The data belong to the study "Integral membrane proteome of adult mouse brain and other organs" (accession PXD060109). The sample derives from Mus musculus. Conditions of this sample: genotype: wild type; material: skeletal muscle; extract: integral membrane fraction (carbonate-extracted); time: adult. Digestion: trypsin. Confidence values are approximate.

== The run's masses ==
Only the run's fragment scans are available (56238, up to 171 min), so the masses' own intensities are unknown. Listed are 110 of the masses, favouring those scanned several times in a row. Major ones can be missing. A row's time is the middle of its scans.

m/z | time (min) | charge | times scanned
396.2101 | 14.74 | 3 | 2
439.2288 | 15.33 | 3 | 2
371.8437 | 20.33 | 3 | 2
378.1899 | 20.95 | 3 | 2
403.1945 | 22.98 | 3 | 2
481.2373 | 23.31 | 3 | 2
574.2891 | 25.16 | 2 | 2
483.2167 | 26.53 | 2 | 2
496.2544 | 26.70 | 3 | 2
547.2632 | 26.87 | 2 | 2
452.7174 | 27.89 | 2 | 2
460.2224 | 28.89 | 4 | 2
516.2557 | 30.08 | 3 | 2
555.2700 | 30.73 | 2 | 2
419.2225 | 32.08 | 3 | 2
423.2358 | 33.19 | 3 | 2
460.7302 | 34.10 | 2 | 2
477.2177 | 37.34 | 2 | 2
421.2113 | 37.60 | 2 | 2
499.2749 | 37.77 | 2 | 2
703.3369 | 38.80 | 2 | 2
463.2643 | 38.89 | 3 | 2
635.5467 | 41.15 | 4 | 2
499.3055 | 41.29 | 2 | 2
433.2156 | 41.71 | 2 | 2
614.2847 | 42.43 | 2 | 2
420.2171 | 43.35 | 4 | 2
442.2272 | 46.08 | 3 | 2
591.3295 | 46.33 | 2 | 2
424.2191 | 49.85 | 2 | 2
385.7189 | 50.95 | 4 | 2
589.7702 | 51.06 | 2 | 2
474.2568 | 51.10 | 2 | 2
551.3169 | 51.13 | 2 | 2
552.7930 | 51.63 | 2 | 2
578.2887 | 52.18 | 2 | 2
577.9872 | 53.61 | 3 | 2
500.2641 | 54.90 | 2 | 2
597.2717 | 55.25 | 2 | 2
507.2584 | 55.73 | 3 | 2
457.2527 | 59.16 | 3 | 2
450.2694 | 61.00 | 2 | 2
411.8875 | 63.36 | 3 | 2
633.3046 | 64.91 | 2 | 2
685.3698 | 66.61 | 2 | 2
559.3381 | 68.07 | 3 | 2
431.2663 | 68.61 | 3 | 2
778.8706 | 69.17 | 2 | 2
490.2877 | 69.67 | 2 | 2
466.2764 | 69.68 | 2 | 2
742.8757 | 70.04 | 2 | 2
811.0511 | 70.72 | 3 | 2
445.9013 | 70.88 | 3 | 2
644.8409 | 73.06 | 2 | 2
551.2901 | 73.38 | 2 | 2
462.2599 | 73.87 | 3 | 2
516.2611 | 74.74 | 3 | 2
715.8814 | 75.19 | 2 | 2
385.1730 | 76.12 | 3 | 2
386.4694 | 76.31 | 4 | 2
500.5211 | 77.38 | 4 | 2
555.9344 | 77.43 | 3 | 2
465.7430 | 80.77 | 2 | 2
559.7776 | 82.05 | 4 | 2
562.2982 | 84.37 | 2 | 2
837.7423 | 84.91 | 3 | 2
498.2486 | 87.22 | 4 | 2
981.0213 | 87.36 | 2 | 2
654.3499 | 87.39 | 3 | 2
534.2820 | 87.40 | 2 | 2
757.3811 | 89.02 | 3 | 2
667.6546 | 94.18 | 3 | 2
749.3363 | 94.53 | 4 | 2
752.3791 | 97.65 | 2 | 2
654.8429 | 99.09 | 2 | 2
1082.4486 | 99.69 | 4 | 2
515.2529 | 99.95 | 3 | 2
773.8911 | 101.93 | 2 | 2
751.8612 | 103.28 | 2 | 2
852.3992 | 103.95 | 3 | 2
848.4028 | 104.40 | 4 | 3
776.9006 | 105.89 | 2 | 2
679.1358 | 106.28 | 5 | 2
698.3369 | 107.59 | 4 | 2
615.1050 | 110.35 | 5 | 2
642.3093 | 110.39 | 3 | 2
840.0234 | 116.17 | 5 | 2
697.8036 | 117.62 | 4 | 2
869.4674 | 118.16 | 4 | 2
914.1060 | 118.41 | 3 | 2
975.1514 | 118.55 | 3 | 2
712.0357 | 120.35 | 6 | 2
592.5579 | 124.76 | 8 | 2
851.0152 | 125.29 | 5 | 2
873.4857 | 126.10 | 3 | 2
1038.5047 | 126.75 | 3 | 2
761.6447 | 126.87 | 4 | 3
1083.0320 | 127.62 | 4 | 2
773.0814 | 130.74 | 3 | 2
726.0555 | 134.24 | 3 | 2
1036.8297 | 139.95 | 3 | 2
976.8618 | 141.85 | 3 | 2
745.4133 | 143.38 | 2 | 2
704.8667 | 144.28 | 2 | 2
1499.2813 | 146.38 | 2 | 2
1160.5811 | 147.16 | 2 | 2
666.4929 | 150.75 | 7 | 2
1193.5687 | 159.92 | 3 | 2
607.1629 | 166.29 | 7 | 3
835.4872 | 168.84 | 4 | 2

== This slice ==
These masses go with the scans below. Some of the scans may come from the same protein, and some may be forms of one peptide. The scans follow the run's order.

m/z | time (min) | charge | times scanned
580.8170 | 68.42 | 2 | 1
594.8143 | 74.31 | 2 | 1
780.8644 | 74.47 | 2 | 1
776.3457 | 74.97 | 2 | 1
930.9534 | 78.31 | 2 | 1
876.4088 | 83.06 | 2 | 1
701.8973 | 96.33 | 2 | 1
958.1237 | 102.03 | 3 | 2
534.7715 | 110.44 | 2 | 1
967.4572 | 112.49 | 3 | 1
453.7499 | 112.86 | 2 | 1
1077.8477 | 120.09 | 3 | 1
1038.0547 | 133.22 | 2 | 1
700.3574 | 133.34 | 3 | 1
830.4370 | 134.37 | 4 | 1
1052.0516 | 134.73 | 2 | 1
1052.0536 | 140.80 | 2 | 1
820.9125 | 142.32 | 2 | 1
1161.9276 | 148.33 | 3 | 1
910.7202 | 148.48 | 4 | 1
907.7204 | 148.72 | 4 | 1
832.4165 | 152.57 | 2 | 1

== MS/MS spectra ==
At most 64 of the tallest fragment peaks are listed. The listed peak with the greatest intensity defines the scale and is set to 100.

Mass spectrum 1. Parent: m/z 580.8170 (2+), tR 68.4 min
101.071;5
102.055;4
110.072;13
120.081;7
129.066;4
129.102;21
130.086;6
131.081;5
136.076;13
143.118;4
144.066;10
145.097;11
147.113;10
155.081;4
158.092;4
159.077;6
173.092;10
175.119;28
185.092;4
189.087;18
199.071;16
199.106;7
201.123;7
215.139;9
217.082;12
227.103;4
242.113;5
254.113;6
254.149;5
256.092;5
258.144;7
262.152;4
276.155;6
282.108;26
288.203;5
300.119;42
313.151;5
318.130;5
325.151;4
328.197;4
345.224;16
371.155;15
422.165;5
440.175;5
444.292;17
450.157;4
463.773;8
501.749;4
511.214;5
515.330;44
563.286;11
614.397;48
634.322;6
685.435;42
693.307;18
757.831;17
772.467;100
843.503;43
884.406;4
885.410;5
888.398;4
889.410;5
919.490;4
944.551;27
Assignments: {"y1 +R": 175.12, "y2 +L": 288.20, "y3 +G": 345.22, "y4 +V": 444.29, "y5 +A": 515.33, "y6 +V": 614.40, "y7 +A": 685.44, "y8 +S": 772.47, "y9 +A": 843.50, "y10 +T": 944.55, "b2 +DT": 217.08, "b3 +T": 318.13, "y1-NH3": 158.09, "y3-NH3": 328.20, "y10-H2O^2": 463.77, "b2-H2O": 199.07, "b3-H2O": 300.12, "b4-H2O": 371.16, "a2": 189.09, "internal AS-CO": 131.08, "internal TA-CO": 145.10, "internal TA-H2O": 155.08, "internal AS": 159.08, "internal TA": 173.09, "internal SAV": 258.14}
Proposed sequence: DTTASAVAVGLR
Estimated probability: 99%
Source protein: Trifunctional enzyme subunit alpha, mitochondrial (Hadha, Q8BMS1)

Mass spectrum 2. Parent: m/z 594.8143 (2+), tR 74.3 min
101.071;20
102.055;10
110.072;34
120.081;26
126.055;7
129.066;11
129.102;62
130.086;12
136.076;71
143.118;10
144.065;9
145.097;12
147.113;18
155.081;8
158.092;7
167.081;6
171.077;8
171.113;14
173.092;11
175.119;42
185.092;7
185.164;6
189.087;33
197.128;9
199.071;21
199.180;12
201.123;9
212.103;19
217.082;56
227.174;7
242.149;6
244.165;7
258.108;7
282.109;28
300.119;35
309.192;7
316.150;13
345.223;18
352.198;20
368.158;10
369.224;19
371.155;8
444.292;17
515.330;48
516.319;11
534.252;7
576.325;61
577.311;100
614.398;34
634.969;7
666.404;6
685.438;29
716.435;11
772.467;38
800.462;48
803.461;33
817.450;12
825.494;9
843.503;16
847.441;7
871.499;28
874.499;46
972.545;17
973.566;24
Against scan 1, this peptide measures about 27.99 Da heavier. Recurring here: scan 1's b2, y1, y3, y4, y5, y6 and y7. Moved by the same mass: scan 1's y8 to 800.46, y9 to 871.50, y10 to 972.55.
Assignments: {"y1 +R": 175.12, "y3 +GL": 345.22, "y4 +V": 444.29, "y5 +A": 515.33, "y6 +V": 614.40, "y7 +A": 685.44, "y8 +S[Formyl]": 800.46, "y9 +A": 871.50, "y10 +T": 972.55, "b2 +DT": 217.08, "y1-NH3": 158.09, "b2-H2O": 199.07, "b3-H2O": 300.12, "b4-H2O": 371.16, "a2": 189.09, "internal AVA": 242.15, "internal AS[Formyl]A": 258.11}
Proposed sequence: DTTAS[Formyl]AVAVGLR
Estimated probability: 90%
Source protein: Trifunctional enzyme subunit alpha, mitochondrial (Hadha, Q8BMS1)

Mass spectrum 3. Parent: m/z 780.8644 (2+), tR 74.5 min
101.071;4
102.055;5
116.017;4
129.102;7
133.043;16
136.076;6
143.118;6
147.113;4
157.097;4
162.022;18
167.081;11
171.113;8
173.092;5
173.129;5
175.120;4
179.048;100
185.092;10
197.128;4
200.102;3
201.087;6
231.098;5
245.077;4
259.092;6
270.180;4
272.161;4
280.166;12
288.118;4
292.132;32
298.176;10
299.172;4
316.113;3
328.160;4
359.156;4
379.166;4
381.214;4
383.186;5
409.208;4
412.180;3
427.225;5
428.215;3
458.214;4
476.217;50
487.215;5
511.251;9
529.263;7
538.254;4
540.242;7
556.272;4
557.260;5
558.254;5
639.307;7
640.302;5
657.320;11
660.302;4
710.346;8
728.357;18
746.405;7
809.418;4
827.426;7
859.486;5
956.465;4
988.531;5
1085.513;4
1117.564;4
Assignments: {"y1 +C[Carbamidomethyl]": 179.05, "y2 +I": 292.13, "y3 +S": 379.17, "y4 +P": 476.22, "b2 +AV": 171.11, "b3 +T": 272.16, "b6 +EGA": 529.26, "b7 +Q": 657.32, "b8 +A": 728.36, "b9 +V": 827.43, "b10 +E": 956.47, "b11 +E": 1085.51, "b6-H2O": 511.25, "b7-H2O": 639.31, "b8-H2O": 710.35, "b9-H2O": 809.42, "a2": 143.12, "internal PS-CO": 157.10, "internal PS-H2O": 167.08, "internal PS": 185.09, "internal AQ": 200.10, "internal TE": 231.10, "internal EE": 259.09, "internal PSI-H2O": 280.17, "internal TEG": 288.12, "internal PSI": 298.18, "internal QAV": 299.17, "internal GAQA": 328.16, "internal TEGA": 359.16, "internal QAVE": 428.22, "imm. Q": 101.07, "imm. E": 102.06, "imm. C(cam)": 133.04}
Proposed sequence: AVTEGAQAVEEPSIC[Carbamidomethyl]
Estimated probability: 99%
Source protein: NADH-ubiquinone oxidoreductase 75 kDa subunit, mitochondrial (Ndufs1, Q91VD9)

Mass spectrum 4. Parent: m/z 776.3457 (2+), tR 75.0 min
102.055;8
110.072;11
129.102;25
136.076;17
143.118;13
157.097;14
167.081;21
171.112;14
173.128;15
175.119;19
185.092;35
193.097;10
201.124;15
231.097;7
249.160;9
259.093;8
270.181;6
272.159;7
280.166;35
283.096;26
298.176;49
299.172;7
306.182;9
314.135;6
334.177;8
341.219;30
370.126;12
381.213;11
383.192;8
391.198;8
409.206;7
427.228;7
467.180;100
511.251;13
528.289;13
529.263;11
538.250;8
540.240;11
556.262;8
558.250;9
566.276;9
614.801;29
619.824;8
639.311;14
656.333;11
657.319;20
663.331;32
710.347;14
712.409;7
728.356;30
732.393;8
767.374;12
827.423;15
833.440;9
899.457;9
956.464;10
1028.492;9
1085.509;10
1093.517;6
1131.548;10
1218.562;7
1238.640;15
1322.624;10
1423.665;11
Compared with scan 3, this peptide measures about 9.04 Da lighter. Recurring here: that scan's b2, b3, b6, b7, b8, b9, b10 and b11. Moved by the same mass: that scan's y2 to 283.10, y3 to 370.13, y4 to 467.18.
Assignments: {"y2 +IC[Trioxidation]": 283.10, "y3 +S": 370.13, "y4 +P": 467.18, "b2 +AV": 171.11, "b3 +T": 272.16, "b6 +EGA": 529.26, "b7 +Q": 657.32, "b8 +A": 728.36, "b9 +V": 827.42, "b10 +E": 956.46, "b11 +E": 1085.51, "b4-H2O": 383.19, "b6-H2O": 511.25, "b7-H2O": 639.31, "b8-H2O": 710.35, "a2": 143.12, "internal PSI-H2O": 280.17, "internal PSI": 298.18, "internal QAV": 299.17, "internal EPS": 314.14, "imm. E": 102.06}
Proposed sequence: AVTEGAQAVEEPSIC[Trioxidation]
Estimated probability: 85%
Source protein: NADH-ubiquinone oxidoreductase 75 kDa subunit, mitochondrial (Ndufs1, Q91VD9)

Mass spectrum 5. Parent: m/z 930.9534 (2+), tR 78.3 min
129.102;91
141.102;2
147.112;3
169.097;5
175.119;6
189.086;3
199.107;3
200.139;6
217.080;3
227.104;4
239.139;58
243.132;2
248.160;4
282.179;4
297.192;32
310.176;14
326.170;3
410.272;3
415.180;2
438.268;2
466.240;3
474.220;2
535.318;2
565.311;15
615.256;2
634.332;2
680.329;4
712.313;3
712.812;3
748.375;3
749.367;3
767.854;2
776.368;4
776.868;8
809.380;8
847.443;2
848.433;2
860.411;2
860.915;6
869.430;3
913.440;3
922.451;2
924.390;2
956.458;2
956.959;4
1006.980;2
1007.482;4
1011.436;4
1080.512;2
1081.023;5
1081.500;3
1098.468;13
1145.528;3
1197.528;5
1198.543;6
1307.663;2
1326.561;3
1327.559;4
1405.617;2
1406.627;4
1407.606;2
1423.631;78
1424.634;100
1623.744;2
Assignments: {"y1 +R": 175.12, "y3 +QY": 466.24, "y4 +V": 565.31, "y5 +D": 680.33, "y6 +E": 809.38, "y7 +D": 924.39, "y8 +S": 1011.44, "y9 +S": 1098.47, "y10 +V": 1197.53, "y11 +E": 1326.56, "y12 +P": 1423.63, "y12^2": 712.31, "y13^2 +K": 776.37, "y15^2 +PA": 860.41, "b2 +[Formyl]-LP": 239.14, "b3 +A": 310.18, "b4 +K": 438.27, "b5 +P": 535.32, "y12-H2O": 1405.62, "y12-NH3": 1406.63, "y13-NH3^2": 767.85, "a3": 282.18, "a4": 410.27, "p-NH3^2": 922.45, "internal PA-CO": 141.10, "internal PA": 169.10, "internal PE-CO": 199.11, "internal AK": 200.14, "internal PE": 227.10, "internal PAK": 297.19, "internal PEV": 326.17, "y12^2 iso1": 712.81, "y11 iso1": 1327.56, "y12 iso1": 1424.63}
Proposed sequence: [Formyl]-LPAKPEVSSDEDVQYR
Estimated probability: 90%
Source protein: Trifunctional enzyme subunit alpha, mitochondrial (Hadha, Q8BMS1)

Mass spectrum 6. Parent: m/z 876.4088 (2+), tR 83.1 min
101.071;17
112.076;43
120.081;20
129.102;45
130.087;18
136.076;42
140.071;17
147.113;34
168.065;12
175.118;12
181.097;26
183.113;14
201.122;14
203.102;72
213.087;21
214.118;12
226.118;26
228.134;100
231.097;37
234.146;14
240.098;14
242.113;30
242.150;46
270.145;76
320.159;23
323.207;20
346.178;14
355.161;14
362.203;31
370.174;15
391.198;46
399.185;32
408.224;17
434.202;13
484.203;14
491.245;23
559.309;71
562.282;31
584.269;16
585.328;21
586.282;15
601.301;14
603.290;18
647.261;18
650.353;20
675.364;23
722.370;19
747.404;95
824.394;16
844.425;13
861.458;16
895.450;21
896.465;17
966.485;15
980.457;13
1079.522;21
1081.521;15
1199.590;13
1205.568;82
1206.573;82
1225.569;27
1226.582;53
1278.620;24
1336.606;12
Assignments: {"y1 +K": 147.11, "y3 +SQ": 362.20, "y4 +E": 491.25, "y5 +A": 562.28, "y6 +L": 675.36, "y8 +GY": 895.45, "y9 +A": 966.49, "y10 +D": 1081.52, "y12 +GS": 1225.57, "b3 +[Formyl]-AGL": 270.15, "b4 +E": 399.19, "b6 +QG": 584.27, "y1-H2O": 129.10, "y1-NH3": 130.09, "y13-NH3": 1336.61, "a3": 242.15, "imm. Q": 101.07, "imm. Y": 136.08}
Proposed sequence: [Formyl]-AGLEQGSDAGYLAESQK
Estimated probability: 85%
Source protein: Trifunctional enzyme subunit alpha, mitochondrial (Hadha, Q8BMS1)

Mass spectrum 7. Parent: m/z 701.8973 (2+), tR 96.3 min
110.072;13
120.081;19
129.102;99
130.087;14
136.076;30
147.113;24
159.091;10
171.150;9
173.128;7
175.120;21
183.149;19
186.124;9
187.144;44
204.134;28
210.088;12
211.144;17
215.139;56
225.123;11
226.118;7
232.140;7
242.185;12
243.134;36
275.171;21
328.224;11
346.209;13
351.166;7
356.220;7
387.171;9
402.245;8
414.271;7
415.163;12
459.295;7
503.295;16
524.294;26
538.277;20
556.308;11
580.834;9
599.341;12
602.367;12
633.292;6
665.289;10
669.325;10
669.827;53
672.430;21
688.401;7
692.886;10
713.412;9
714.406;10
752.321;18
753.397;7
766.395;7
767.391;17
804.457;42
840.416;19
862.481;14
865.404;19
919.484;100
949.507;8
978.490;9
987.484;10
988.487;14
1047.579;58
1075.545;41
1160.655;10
Assignments: {"y1 +R": 175.12, "y2 +G": 232.14, "y4 +GL": 402.25, "y5 +T": 503.30, "y6 +V": 602.37, "y8 +TT": 804.46, "y9 +D": 919.48, "y10 +K": 1047.58, "y10^2": 524.29, "y11 +L": 1160.66, "y11^2": 580.83, "b2 +[Formyl]-TL": 243.13, "b3 +L": 356.22, "b5 +KD": 599.34, "b2-H2O": 225.12, "a2": 215.14, "a3": 328.22, "p-H2O^2": 692.89}
Proposed sequence: [Formyl]-TLLKDTTVTGLGR
Estimated probability: 70%
Runners-up: T[Formyl]LLKDTTVTGLGR, probability 15%
Source protein: Trifunctional enzyme subunit alpha, mitochondrial (Hadha, Q8BMS1)

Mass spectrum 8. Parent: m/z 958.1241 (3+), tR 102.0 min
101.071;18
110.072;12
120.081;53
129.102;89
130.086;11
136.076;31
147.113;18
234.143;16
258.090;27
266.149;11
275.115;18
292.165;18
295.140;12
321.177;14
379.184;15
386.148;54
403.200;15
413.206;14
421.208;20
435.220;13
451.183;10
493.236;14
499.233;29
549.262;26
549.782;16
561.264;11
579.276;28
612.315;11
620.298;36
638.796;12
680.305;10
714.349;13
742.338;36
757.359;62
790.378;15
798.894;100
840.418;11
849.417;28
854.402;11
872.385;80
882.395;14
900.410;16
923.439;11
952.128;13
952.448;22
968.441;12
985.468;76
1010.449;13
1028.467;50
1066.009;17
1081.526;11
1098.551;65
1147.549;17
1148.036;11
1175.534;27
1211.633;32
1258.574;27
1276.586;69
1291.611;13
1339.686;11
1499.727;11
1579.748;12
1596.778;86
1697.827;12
Assignments: {"y1 +K": 147.11, "y2 +S": 234.14, "y3 +S": 321.18, "y4 +N": 435.22, "y5 +N": 549.26, "y6 +A": 620.30, "y7 +H": 757.36, "y7^2": 379.18, "y8 +D": 872.39, "y9 +L": 985.47, "y9^2": 493.24, "y10 +L": 1098.55, "y10^2": 549.78, "y11 +L": 1211.63, "y12 +Q": 1339.69, "y13 +C[Carbamidomethyl]": 1499.73, "y14 +P": 1596.78, "y14^2": 798.89, "y15 +T": 1697.83, "y15^2": 849.42, "y19^2": 1066.01, "y20^2 +Y": 1147.55, "b2 +KY": 292.17, "b3 +E": 421.21, "b5 +SA": 579.28, "b6 +Y": 742.34, "b8 +GT": 900.41, "b9 +Q": 1028.47, "b10 +F": 1175.53, "b11 +T": 1276.59, "b11^2": 638.80, "y1-H2O": 129.10, "y1-NH3": 130.09, "y9-NH3": 968.44, "y10-NH3": 1081.53, "y14-NH3": 1579.75, "y14-NH3^2": 790.38, "y15-H2O^2": 840.42, "b3-H2O": 403.20, "b5-H2O": 561.26, "b8-H2O": 882.40, "b9-H2O": 1010.45, "b11-H2O": 1258.57, "a6": 714.35, "p-H2O^3": 952.13, "p-NH3^3": 952.45, "internal PC[Carbamidomethyl]": 258.09, "internal PC[Carbamidomethyl]Q": 386.15, "internal YESA": 451.18, "internal PC[Carbamidomethyl]QL": 499.23, "internal PC[Carbamidomethyl]QLL": 612.32, "imm. Q": 101.07, "imm. H": 110.07, "imm. F": 120.08, "imm. Y": 136.08}
Proposed sequence: KYESAYGTQFTPC[Carbamidomethyl]QLLLDHANNSSK
Estimated probability: 99%
Source protein: Trifunctional enzyme subunit alpha, mitochondrial (Hadha, Q8BMS1)

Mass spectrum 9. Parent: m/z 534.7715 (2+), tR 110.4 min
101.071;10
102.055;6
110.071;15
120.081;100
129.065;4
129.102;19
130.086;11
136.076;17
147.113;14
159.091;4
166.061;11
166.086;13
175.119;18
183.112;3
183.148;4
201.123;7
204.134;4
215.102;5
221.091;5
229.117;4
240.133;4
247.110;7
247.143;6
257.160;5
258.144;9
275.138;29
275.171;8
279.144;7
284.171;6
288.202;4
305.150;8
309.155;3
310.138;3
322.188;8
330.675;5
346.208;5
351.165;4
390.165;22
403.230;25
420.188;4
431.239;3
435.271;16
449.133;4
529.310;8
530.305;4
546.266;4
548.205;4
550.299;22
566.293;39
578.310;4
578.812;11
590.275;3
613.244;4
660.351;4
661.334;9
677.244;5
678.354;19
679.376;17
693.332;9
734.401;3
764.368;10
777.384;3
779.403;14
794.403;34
Assignments: {"y1 +K": 147.11, "y2 +Q": 275.17, "y3 +A": 346.21, "y4 +G": 403.23, "y5 +Y": 566.29, "y6 +L": 679.38, "y7 +D": 794.40, "b2 +[Formyl]-FV": 275.14, "b3 +D": 390.17, "y1-H2O": 129.10, "y1-NH3": 130.09, "y2-H2O": 257.16, "y2-NH3": 258.14, "y7-NH3": 777.38, "a2": 247.14, "internal GA": 129.07, "internal DL-CO": 201.12, "internal VD": 215.10, "internal YG": 221.09, "internal DL": 229.12, "internal YGAQ": 420.19, "imm. Q": 101.07, "imm. F": 120.08, "imm. Y": 136.08}
Proposed sequence: [Formyl]-FVDLYGAQK
Estimated probability: 85%
Source protein: Trifunctional enzyme subunit alpha, mitochondrial (Hadha, Q8BMS1)

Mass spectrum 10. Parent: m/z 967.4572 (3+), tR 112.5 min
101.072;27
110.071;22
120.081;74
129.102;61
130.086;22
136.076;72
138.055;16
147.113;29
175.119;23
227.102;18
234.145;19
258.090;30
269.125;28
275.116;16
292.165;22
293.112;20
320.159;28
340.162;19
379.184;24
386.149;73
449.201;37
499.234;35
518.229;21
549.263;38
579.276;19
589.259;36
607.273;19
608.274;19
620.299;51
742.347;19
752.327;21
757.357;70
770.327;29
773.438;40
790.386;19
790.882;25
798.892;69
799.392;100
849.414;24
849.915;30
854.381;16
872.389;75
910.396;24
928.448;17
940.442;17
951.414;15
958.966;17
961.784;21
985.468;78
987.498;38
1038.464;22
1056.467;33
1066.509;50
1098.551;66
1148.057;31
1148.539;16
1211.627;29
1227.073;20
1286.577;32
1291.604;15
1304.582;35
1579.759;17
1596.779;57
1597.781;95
Assignments: no ion series assigned
Proposed sequence: unknown

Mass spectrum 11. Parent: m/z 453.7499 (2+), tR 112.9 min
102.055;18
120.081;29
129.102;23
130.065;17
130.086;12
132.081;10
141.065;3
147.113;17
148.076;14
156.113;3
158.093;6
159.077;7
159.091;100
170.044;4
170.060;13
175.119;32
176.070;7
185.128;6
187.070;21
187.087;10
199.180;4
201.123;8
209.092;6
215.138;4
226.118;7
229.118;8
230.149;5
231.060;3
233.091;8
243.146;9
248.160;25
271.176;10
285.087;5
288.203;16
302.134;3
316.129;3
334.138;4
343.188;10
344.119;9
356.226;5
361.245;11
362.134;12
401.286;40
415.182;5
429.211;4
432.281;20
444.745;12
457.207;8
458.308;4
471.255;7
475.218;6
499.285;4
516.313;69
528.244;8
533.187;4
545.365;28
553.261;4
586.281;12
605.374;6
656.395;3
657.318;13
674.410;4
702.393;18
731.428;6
Assignments: {"y1 +K": 147.11, "y2 +T": 248.16, "y3 +L": 361.25, "y4 +A": 432.28, "y5 +L": 545.37, "y6 +E": 674.41, "y7 +G": 731.43, "b1 +[Formyl]-F": 176.07, "b2 +G": 233.09, "b3 +E": 362.13, "b4 +L": 475.22, "y1-H2O": 129.10, "y1-NH3": 130.09, "y2-H2O": 230.15, "y6-H2O": 656.40, "b4-H2O": 457.21, "b5-H2O": 528.24, "a1": 148.08, "a3": 334.14, "p-H2O^2": 444.75, "imm. E": 102.06, "imm. F": 120.08}
Proposed sequence: [Formyl]-FGELALTK
Estimated probability: 90%
Source protein: Trifunctional enzyme subunit alpha, mitochondrial (Hadha, Q8BMS1)

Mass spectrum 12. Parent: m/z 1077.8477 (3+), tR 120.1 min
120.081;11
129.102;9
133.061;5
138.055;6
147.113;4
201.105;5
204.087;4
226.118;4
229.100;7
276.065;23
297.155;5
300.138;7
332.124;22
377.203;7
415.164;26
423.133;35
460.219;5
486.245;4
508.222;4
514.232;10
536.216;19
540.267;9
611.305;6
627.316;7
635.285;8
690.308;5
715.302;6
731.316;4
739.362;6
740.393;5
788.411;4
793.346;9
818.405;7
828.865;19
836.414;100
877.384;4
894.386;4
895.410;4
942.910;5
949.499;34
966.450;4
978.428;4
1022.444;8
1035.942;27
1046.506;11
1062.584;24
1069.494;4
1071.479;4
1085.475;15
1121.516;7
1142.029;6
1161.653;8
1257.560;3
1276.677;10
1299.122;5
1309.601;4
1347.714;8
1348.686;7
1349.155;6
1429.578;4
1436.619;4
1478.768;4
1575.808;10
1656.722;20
Assignments: {"y1 +K": 147.11, "y3 +TE": 377.20, "y4 +Y": 540.27, "y5 +A": 611.31, "y7 +GA": 739.36, "y8 +P": 836.41, "y9 +L": 949.50, "y10 +I": 1062.58, "y11 +V": 1161.65, "y12 +D": 1276.68, "y13 +A": 1347.71, "y14 +M": 1478.77, "y15 +P": 1575.81, "y15^2": 788.41, "y25^2": 1299.12, "b2 +DC[Carbamidomethyl]": 276.07, "b3 +F": 423.13, "b4 +I": 536.22, "b5 +V": 635.29, "b12^2": 715.30, "b14^2 +VG": 793.35, "b15 +A": 1656.72, "b15^2": 828.87, "b16^2 +P": 877.38, "b17^2 +M": 942.91, "b18^2 +A": 978.43, "b19^2 +D": 1035.94, "b20^2 +V": 1085.48, "b21^2 +I": 1142.03, "y1-H2O": 129.10, "y8-H2O": 818.41, "a4": 508.22, "internal PM-CO": 201.11, "internal GAP": 226.12, "internal PM": 229.10, "internal PGAA": 297.16, "internal APM": 300.14, "internal PMAD": 415.16, "internal PGAAY": 460.22, "internal PMADV": 514.23, "internal PMADVI": 627.32, "imm. F": 120.08}
Proposed sequence: DC[Carbamidomethyl]FIVYQGHHGDVGAPMADVILPGAAYTEK
Estimated probability: 99%
Source protein: NADH-ubiquinone oxidoreductase 75 kDa subunit, mitochondrial (Ndufs1, Q91VD9)

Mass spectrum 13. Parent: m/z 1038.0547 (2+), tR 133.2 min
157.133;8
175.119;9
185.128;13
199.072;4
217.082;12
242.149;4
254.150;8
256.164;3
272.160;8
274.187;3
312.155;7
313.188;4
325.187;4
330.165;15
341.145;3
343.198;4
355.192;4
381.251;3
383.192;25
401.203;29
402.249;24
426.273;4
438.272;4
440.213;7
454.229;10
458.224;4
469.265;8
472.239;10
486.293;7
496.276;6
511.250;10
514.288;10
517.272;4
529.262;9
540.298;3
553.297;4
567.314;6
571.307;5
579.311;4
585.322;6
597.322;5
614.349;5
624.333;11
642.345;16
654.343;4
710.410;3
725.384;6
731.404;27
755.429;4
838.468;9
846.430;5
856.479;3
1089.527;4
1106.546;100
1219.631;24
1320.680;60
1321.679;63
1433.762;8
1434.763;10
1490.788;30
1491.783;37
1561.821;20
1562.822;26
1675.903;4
Assignments: {"y1 +R": 175.12, "y2 +V": 274.19, "y3 +Q": 402.25, "y4 +D": 517.27, "y6 +TL": 731.40, "y7 +D": 846.43, "y9 +PY": 1106.55, "y10 +L": 1219.63, "y11 +T": 1320.68, "y12 +I": 1433.76, "y13 +G": 1490.79, "y14 +A": 1561.82, "b2 +AL": 185.13, "b3 +S": 272.16, "b4 +E": 401.20, "b5 +I": 514.29, "b6 +A": 585.32, "b7 +G": 642.35, "b8 +I": 755.43, "b9 +T": 856.48, "y9-NH3": 1089.53, "b3-H2O": 254.15, "b4-H2O": 383.19, "b5-H2O": 496.28, "b6-H2O": 567.31, "b7-H2O": 624.33, "b9-H2O": 838.47, "a2": 157.13, "a5": 486.29, "a7": 614.35, "internal SE-H2O": 199.07, "internal SE": 217.08, "internal IAG": 242.15, "internal LSE-H2O": 312.16, "internal LSE": 330.17, "internal AGIT": 343.20, "internal TLDQ": 458.22, "y11 iso1": 1321.68, "y12 iso1": 1434.76, "y13 iso1": 1491.78, "y14 iso1": 1562.82}
Proposed sequence: ALSEIAGITLPYDTLDQVR
Estimated probability: 99%
Source protein: NADH-ubiquinone oxidoreductase 75 kDa subunit, mitochondrial (Ndufs1, Q91VD9)

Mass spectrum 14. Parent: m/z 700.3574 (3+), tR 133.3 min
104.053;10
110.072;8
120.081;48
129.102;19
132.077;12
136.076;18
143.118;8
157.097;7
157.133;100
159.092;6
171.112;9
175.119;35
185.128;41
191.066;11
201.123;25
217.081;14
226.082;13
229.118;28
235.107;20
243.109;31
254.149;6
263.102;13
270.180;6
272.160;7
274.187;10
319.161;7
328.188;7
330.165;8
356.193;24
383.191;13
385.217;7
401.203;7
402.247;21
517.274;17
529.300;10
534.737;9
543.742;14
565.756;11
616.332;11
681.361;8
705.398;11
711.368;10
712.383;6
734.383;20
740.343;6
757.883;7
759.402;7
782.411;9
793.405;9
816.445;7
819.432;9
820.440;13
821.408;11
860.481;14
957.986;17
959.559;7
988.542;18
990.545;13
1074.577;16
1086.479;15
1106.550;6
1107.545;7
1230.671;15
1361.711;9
Compared with scan 13, the neutral mass is about 23.96 Da heavier. Shared peaks include that scan's b2, b3, b4, y1, y2, y3 and y4.
Assignments: {"y1 +R": 175.12, "y2 +V": 274.19, "y3 +Q": 402.25, "y4 +D": 517.27, "y9^2": 565.76, "b2 +AL": 185.13, "b3 +S": 272.16, "b4 +E": 401.20, "y3-NH3": 385.22, "b3-H2O": 254.15, "b4-H2O": 383.19, "a2": 157.13, "internal LSE": 330.17, "imm. Y": 136.08}
Proposed sequence: ALSEIAGITLPYDTLDQVR + an aluminium ion in place of three protons (+23.958 Da) (site open)
Estimated probability: 90%
Source protein: NADH-ubiquinone oxidoreductase 75 kDa subunit, mitochondrial (Ndufs1, Q91VD9)

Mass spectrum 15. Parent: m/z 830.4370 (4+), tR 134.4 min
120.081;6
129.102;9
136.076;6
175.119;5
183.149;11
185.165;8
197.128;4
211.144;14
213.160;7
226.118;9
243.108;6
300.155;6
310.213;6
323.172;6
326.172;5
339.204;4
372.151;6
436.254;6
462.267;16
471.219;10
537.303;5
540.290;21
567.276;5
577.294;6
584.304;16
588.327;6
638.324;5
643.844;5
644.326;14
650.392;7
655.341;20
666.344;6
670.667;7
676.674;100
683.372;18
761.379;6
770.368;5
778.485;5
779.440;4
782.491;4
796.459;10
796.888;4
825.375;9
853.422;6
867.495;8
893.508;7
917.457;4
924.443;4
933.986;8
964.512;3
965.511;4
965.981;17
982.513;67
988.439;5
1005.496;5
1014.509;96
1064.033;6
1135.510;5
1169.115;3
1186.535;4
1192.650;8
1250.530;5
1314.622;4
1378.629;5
Assignments: {"y1 +R": 175.12, "y4 +SIS": 462.27, "y5 +D": 577.29, "y7 +M[Oxidation]T": 825.38, "y8 +Y": 988.44, "y9 +F": 1135.51, "y10 +D": 1250.53, "y11 +K": 1378.63, "y13^2 +TI": 796.89, "y14^2 +L": 853.42, "y15^2 +Q": 917.46, "y16^2 +P": 965.98, "y16^3": 644.33, "y17^2 +P": 1014.51, "y17^3": 676.67, "y18^2 +V": 1064.03, "y20^2 +PL": 1169.12, "b2 +LV": 213.16, "b5 +NQE": 584.30, "b6 +V": 683.37, "b7 +L": 796.46, "b8 +A": 867.50, "b9 +D": 982.51, "b11 +PL": 1192.65, "y7-CH4SO": 761.38, "y8-CH4SO": 924.44, "y10-CH4SO": 1186.54, "y16-CH4SO^2": 933.99, "y17-H2O^2": 1005.50, "b5-NH3": 567.28, "b6-NH3": 666.34, "b9-H2O": 964.51, "a2": 185.17, "internal PL-CO": 183.15, "internal VP": 197.13, "internal PL": 211.14, "internal PQ": 226.12, "internal NQ": 243.11, "internal LAD": 300.16, "internal PLV": 310.21, "internal PPQ": 323.17, "internal DPL": 326.17, "internal PQL": 339.20, "internal NQE": 372.15, "internal PPQL": 436.25, "internal VNQE": 471.22, "internal PPQLT": 537.30, "imm. F": 120.08, "imm. Y": 136.08, "b9-H2O iso1": 965.51}
Proposed sequence: LVNQEVLADPLVPPQLTIKDFYM[Oxidation]TDSISR
Estimated probability: 99%
Source protein: NADH-ubiquinone oxidoreductase 75 kDa subunit, mitochondrial (Ndufs1, Q91VD9)

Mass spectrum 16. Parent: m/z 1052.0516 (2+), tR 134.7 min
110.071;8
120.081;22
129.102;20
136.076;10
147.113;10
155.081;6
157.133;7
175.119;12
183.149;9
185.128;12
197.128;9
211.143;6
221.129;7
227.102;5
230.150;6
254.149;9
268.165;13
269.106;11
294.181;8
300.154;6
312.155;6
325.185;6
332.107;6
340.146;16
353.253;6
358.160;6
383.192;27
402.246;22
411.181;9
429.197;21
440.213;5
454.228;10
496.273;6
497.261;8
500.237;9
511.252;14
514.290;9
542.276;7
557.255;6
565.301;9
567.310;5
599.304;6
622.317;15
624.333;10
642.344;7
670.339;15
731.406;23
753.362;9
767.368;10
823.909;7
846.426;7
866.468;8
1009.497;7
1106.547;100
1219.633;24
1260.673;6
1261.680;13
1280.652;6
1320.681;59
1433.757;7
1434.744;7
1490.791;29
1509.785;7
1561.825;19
Assignments: {"y1 +R": 175.12, "y3 +QV": 402.25, "y6 +TLD": 731.41, "y7 +D": 846.43, "y8 +Y": 1009.50, "y9 +P": 1106.55, "y10 +L": 1219.63, "y11 +T": 1320.68, "y12 +I": 1433.76, "y13 +G": 1490.79, "y14 +A": 1561.83, "b2 +AL": 185.13, "b3 +S[Formyl]": 300.15, "b4 +E": 429.20, "b5 +I": 542.28, "b7 +AG": 670.34, "b9-H2O": 866.47, "a2": 157.13, "a5": 514.29, "a7": 642.34, "internal LP-CO": 183.15, "internal LP": 211.14, "internal LS[Formyl]E": 358.16, "imm. Y": 136.08}
Proposed sequence: ALS[Formyl]EIAGITLPYDTLDQVR
Estimated probability: 45%
Runners-up: [Formyl]-ALSEIAGITLPYDTLDQVR, probability 40%
Source protein: NADH-ubiquinone oxidoreductase 75 kDa subunit, mitochondrial (Ndufs1, Q91VD9)

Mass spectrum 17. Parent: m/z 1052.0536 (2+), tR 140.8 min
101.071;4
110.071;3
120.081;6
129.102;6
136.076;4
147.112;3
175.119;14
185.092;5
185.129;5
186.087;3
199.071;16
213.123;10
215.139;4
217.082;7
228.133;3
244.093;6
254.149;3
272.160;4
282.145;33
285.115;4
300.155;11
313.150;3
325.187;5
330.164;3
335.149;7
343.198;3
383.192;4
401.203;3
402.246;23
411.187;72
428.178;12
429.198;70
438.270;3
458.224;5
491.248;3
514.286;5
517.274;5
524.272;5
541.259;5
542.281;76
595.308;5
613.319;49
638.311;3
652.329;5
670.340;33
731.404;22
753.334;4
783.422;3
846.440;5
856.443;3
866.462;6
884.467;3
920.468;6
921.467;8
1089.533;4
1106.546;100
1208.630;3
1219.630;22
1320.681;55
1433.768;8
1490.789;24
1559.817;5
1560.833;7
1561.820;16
Relative to scan 13, the neutral mass is about 28.00 Da heavier. Recurring here: that scan's y4, y6, y9, y10, y11, y12, y13 and y14. Moved by the same mass: that scan's b2 to 213.12, b3 to 300.16, b4 to 429.20, b5 to 542.28, b6 to 613.32.
Assignments: {"y1 +R": 175.12, "y3 +QV": 402.25, "y4 +D": 517.27, "y6 +TL": 731.40, "y9 +PYD": 1106.55, "y10 +L": 1219.63, "y11 +T": 1320.68, "y12 +I": 1433.77, "y13 +G": 1490.79, "y14 +A": 1561.82, "b2 +[Formyl]-AL": 213.12, "b3 +S": 300.16, "b4 +E": 429.20, "b5 +I": 542.28, "b6 +A": 613.32, "b7 +G": 670.34, "b8 +I": 783.42, "b9 +T": 884.47, "b3-H2O": 282.15, "b4-H2O": 411.19, "b5-H2O": 524.27, "b6-H2O": 595.31, "b7-H2O": 652.33, "b9-H2O": 866.46, "a2": 185.13, "a3": 272.16, "a4": 401.20, "a5": 514.29, "internal SE-H2O": 199.07, "internal IT": 215.14, "internal SE": 217.08, "internal QV": 228.13, "internal DQ": 244.09, "internal LSE": 330.16, "internal AGIT": 343.20, "internal TLDQ": 458.22, "imm. Q": 101.07, "imm. Y": 136.08}
Proposed sequence: [Formyl]-ALSEIAGITLPYDTLDQVR
Estimated probability: 85%
Source protein: NADH-ubiquinone oxidoreductase 75 kDa subunit, mitochondrial (Ndufs1, Q91VD9)

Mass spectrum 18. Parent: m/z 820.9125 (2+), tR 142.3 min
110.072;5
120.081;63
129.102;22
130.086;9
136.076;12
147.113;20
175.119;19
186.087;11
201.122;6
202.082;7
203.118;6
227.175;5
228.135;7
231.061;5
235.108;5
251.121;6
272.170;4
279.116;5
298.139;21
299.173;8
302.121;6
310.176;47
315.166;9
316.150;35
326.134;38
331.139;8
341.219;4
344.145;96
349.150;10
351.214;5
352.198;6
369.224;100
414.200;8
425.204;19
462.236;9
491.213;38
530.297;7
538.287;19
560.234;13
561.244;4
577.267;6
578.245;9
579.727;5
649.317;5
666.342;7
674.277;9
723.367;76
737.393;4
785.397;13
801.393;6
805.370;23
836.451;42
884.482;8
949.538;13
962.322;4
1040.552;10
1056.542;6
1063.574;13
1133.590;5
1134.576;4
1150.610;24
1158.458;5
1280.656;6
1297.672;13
Assignments: {"y1 +K": 147.11, "y2 +Y": 310.18, "y3 +D": 425.20, "y4 +L": 538.29, "y5 +Q": 666.34, "y6 +G": 723.37, "y7 +I": 836.45, "y8 +L": 949.54, "y9 +N": 1063.57, "y10 +S": 1150.61, "y11 +F": 1297.67, "b2 +[Formyl]-DS": 231.06, "b3 +I": 344.15, "b4 +F": 491.21, "b5 +S": 578.25, "b7 +NL": 805.37, "y1-H2O": 129.10, "y1-NH3": 130.09, "y5-NH3": 649.32, "y10-NH3": 1133.59, "y11-NH3": 1280.66, "b3-H2O": 326.13, "b5-H2O": 560.23, "b6-H2O": 674.28, "a3": 316.15, "internal GQ": 186.09, "internal SI": 201.12, "internal SN": 202.08, "internal LI": 227.18, "internal NL": 228.14, "internal FS": 235.11, "internal IGQ": 299.17, "internal SNL": 315.17, "internal FSN-H2O": 331.14, "internal NLI": 341.22, "internal FSN": 349.15, "internal GQLD": 414.20, "internal IFSN": 462.24, "imm. F": 120.08, "imm. Y": 136.08}
Proposed sequence: [Formyl]-DSIFSNLIGQLDYK
Estimated probability: 85%
Runners-up: DS[Formyl]IFSNLIGQLDYK, probability 5%
Source protein: Trifunctional enzyme subunit alpha, mitochondrial (Hadha, Q8BMS1)

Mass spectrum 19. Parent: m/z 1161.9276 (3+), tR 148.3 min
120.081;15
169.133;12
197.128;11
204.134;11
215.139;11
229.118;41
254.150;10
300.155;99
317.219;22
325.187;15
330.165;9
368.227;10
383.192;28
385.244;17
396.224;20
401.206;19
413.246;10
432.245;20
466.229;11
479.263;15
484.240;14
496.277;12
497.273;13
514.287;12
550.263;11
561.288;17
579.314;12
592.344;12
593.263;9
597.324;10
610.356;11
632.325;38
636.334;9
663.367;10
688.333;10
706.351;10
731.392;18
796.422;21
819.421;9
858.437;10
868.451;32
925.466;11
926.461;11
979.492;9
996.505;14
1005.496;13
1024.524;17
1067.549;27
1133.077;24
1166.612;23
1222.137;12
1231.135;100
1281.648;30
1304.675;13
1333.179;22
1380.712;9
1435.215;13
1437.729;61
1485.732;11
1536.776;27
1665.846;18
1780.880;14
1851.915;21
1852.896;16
Assignments: {"y2 +GK": 204.13, "y3 +L": 317.22, "y4 +D": 432.25, "y5 +E": 561.29, "y6 +A": 632.33, "y7 +V": 731.39, "y8 +H": 868.45, "y9 +Q": 996.51, "y10 +A": 1067.55, "y11 +V": 1166.61, "y12 +D": 1281.65, "y13 +V": 1380.71, "y14 +G": 1437.73, "y16 +EV": 1665.85, "y17 +D": 1780.88, "y18 +A": 1851.92, "y18^2": 926.46, "y23^2": 1133.08, "y25^2 +PV": 1231.14, "y26^2 +F": 1304.68, "y27^2 +G": 1333.18, "y29^2 +GF": 1435.22, "y30^2 +T": 1485.73, "b2 +LD": 229.12, "b3 +A": 300.16, "b4 +L": 413.25, "b5 +T": 514.29, "b8 +TGF": 819.42, "y9-NH3": 979.49, "y20-H2O^2": 1024.52, "y25-H2O^2": 1222.14, "b5-H2O": 496.28, "b6-H2O": 597.32, "b9-H2O": 858.44, "b10-H2O": 1005.50, "a4": 385.24, "internal PV-CO": 169.13, "internal PV": 197.13, "internal LT": 215.14, "internal PVG": 254.15, "internal PVGA": 325.19, "internal PVGAA": 396.22, "internal DALT": 401.21, "internal PVGAAT": 497.27, "imm. F": 120.08}
Proposed sequence: LDALTTGFGFPVGAATLADEVGVDVAQHVAEDLGK
Estimated probability: 99%
Source protein: Trifunctional enzyme subunit alpha, mitochondrial (Hadha, Q8BMS1)

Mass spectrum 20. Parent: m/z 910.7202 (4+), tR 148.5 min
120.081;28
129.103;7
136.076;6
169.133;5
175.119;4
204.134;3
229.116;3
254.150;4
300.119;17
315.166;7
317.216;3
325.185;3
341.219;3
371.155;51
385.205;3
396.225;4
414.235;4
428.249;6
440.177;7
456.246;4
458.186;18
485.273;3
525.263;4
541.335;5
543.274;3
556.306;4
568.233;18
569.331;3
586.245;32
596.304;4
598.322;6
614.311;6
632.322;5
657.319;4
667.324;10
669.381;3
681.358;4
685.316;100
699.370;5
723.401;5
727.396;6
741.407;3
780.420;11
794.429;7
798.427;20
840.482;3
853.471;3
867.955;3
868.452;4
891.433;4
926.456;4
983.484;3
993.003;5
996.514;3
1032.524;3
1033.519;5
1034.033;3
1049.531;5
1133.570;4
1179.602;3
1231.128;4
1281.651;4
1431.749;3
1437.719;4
Assignments: {"y2 +GK": 204.13, "y3 +L": 317.22, "y6 +AED": 632.32, "y8 +HV": 868.45, "y9 +Q": 996.51, "y12 +DVA": 1281.65, "y14 +GV": 1437.72, "y18^2": 926.46, "y20^2 +TL": 1033.52, "y25^2": 1231.13, "b3 +K[Formyl]LD": 385.21, "b4 +A": 456.25, "b5 +L": 569.33, "b10": 1032.52, "b11 +F": 1179.60, "y4-H2O": 414.24, "y5-H2O": 543.27, "y6-H2O": 614.31, "y10-H2O": 1049.53, "y10-H2O^2": 525.26, "a1": 129.10, "a4": 428.25, "a5": 541.34, "internal PVG": 254.15, "internal PVGA": 325.19, "internal PVGAA": 396.23, "imm. F": 120.08}
Proposed sequence: K[Formyl]LDALTTGFGFPVGAATLADEVGVDVAQHVAEDLGK
Estimated probability: 20%
Runners-up: [Formyl]-KLDALTTGFGFPVGAATLADEVGVDVAQHVAEDLGK, probability 10%
Source protein: Trifunctional enzyme subunit alpha, mitochondrial (Hadha, Q8BMS1), if the peptide is right

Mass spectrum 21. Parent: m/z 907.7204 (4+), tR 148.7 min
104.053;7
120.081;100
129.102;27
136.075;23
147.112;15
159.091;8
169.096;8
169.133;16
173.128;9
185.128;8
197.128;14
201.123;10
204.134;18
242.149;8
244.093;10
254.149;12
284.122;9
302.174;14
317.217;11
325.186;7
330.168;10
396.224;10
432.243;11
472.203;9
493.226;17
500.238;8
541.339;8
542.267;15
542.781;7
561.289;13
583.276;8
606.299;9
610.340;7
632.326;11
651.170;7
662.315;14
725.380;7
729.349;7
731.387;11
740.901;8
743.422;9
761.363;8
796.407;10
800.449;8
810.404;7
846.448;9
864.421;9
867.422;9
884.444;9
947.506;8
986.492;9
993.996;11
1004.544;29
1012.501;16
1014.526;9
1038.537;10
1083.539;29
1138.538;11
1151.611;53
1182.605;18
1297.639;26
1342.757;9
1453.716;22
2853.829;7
Relative to scan 19, the neutral mass is about 144.09 Da heavier. Recurring here: that scan's y2, y3, y4, y5, y6 and y7.
Assignments: {"y1 +K": 147.11, "y2 +G": 204.13, "y3 +L": 317.22, "y4 +D": 432.24, "y5 +E": 561.29, "y6 +A": 632.33, "y7 +V": 731.39, "y8 +H[Oxidation]": 884.44, "y9 +Q": 1012.50, "y10 +A": 1083.54, "y10^2": 542.27, "y11 +V": 1182.61, "y12 +D": 1297.64, "y14 +GV": 1453.72, "b5": 541.34, "b7 +TT": 743.42, "b8 +G": 800.45, "b9 +F": 947.51, "b10 +G": 1004.54, "b11 +F": 1151.61, "b21^2": 1038.54, "y1-H2O": 129.10, "y8-NH3": 867.42, "internal PV-CO": 169.13, "internal AL": 185.13, "internal PV": 197.13, "internal PVG": 254.15, "internal PVGA": 325.19, "internal PVGAA": 396.22, "imm. F": 120.08}
Proposed sequence: KLDALTTGFGFPVGAATLADEVGVDVAQH[Oxidation]VAEDLGK
Estimated probability: 90%
Source protein: Trifunctional enzyme subunit alpha, mitochondrial (Hadha, Q8BMS1)

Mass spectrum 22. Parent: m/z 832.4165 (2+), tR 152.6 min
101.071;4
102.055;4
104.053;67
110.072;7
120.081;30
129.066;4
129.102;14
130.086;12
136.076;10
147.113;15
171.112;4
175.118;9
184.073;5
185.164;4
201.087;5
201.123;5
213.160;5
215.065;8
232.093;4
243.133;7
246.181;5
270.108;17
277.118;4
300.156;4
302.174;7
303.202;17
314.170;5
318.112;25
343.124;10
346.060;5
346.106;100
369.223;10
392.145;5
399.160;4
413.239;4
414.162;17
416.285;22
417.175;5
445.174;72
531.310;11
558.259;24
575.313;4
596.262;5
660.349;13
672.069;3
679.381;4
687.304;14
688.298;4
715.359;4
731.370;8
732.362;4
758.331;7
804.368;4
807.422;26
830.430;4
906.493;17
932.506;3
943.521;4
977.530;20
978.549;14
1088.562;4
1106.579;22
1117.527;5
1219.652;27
Assignments: {"y1 +K": 147.11, "y2 +V": 246.18, "y3 +G": 303.20, "y4 +L": 416.29, "y5 +D": 531.31, "y6 +E": 660.35, "y7 +F": 807.42, "y8 +V": 906.49, "y9 +A": 977.53, "y10 +E": 1106.58, "y11 +I": 1219.65, "b2 +[Formyl]-AD": 215.07, "b3 +M": 346.11, "b4 +V": 445.17, "b5 +I": 558.26, "b6 +E": 687.30, "b7 +A": 758.33, "y1-H2O": 129.10, "y1-NH3": 130.09, "y10-H2O": 1088.56, "a3": 318.11, "internal AV": 171.11, "internal VI-CO": 185.16, "internal EA": 201.09, "internal VI": 213.16, "internal IE": 243.13, "internal FE": 277.12, "internal EAV": 300.16, "internal IEA": 314.17, "internal FED": 392.15, "internal VIEA": 413.24, "imm. E": 102.06, "imm. M": 104.05, "imm. F": 120.08}
Proposed sequence: [Formyl]-ADMVIEAVFEDLGVK
Estimated probability: 90%
Source protein: Trifunctional enzyme subunit alpha, mitochondrial (Hadha, Q8BMS1)

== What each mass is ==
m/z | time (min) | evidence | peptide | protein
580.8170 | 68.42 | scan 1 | DTTASAVAVGLR | Hadha
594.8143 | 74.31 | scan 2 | DTTAS[Formyl]AVAVGLR | Hadha
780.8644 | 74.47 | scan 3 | AVTEGAQAVEEPSIC[Carbamidomethyl] | Ndufs1
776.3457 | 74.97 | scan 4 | AVTEGAQAVEEPSIC[Trioxidation] | Ndufs1
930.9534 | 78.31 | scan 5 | [Formyl]-LPAKPEVSSDEDVQYR | Hadha
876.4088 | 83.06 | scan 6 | [Formyl]-AGLEQGSDAGYLAESQK | Hadha
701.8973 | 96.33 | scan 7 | [Formyl]-TLLKDTTVTGLGR (site uncertain) | Hadha
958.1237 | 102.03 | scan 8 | KYESAYGTQFTPC[Carbamidomethyl]QLLLDHANNSSK | Hadha
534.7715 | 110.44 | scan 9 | [Formyl]-FVDLYGAQK | Hadha
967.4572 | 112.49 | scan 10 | unassigned | -
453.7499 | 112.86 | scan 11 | [Formyl]-FGELALTK | Hadha
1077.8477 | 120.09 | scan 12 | DC[Carbamidomethyl]FIVYQGHHGDVGAPMADVILPGAAYTEK | Ndufs1
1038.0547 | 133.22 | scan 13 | ALSEIAGITLPYDTLDQVR | Ndufs1
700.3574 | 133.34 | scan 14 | ALSEIAGITLPYDTLDQVR plus an aluminium ion in place of three protons (+23.958 Da), site not determined | Ndufs1
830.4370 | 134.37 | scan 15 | LVNQEVLADPLVPPQLTIKDFYM[Oxidation]TDSISR | Ndufs1
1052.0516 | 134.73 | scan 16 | ALS[Formyl]EIAGITLPYDTLDQVR (site uncertain) | Ndufs1
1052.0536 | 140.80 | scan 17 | [Formyl]-ALSEIAGITLPYDTLDQVR | Ndufs1
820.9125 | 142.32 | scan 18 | [Formyl]-DSIFSNLIGQLDYK (site uncertain) | Hadha
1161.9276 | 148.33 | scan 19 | LDALTTGFGFPVGAATLADEVGVDVAQHVAEDLGK | Hadha
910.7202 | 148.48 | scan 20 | K[Formyl]LDALTTGFGFPVGAATLADEVGVDVAQHVAEDLGK (only a guess) | Hadha, if the peptide is right
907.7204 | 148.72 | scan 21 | KLDALTTGFGFPVGAATLADEVGVDVAQH[Oxidation]VAEDLGK | Hadha
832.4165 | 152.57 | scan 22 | [Formyl]-ADMVIEAVFEDLGVK | Hadha

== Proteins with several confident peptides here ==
- Scans 1, 2, 5, 6, 7, 8, 9, 11, 18, 19, 21 and 22: 11 peptides of Trifunctional enzyme subunit alpha, mitochondrial (Hadha, Q8BMS1). These scans cover residues 310-334, 387-399, 423-436, 441-455, 520-531, 570-605, 661-676, 720-728 and 735-759 of its 763 residues. Scan 20 may belong here too.
- Scans 3, 4, 12, 13, 14, 15, 16 and 17: 4 peptides of NADH-ubiquinone oxidoreductase 75 kDa subunit, mitochondrial (Ndufs1, Q91VD9). These scans cover residues 563-592, 625-643, 674-702 and 713-727 of its 727 residues.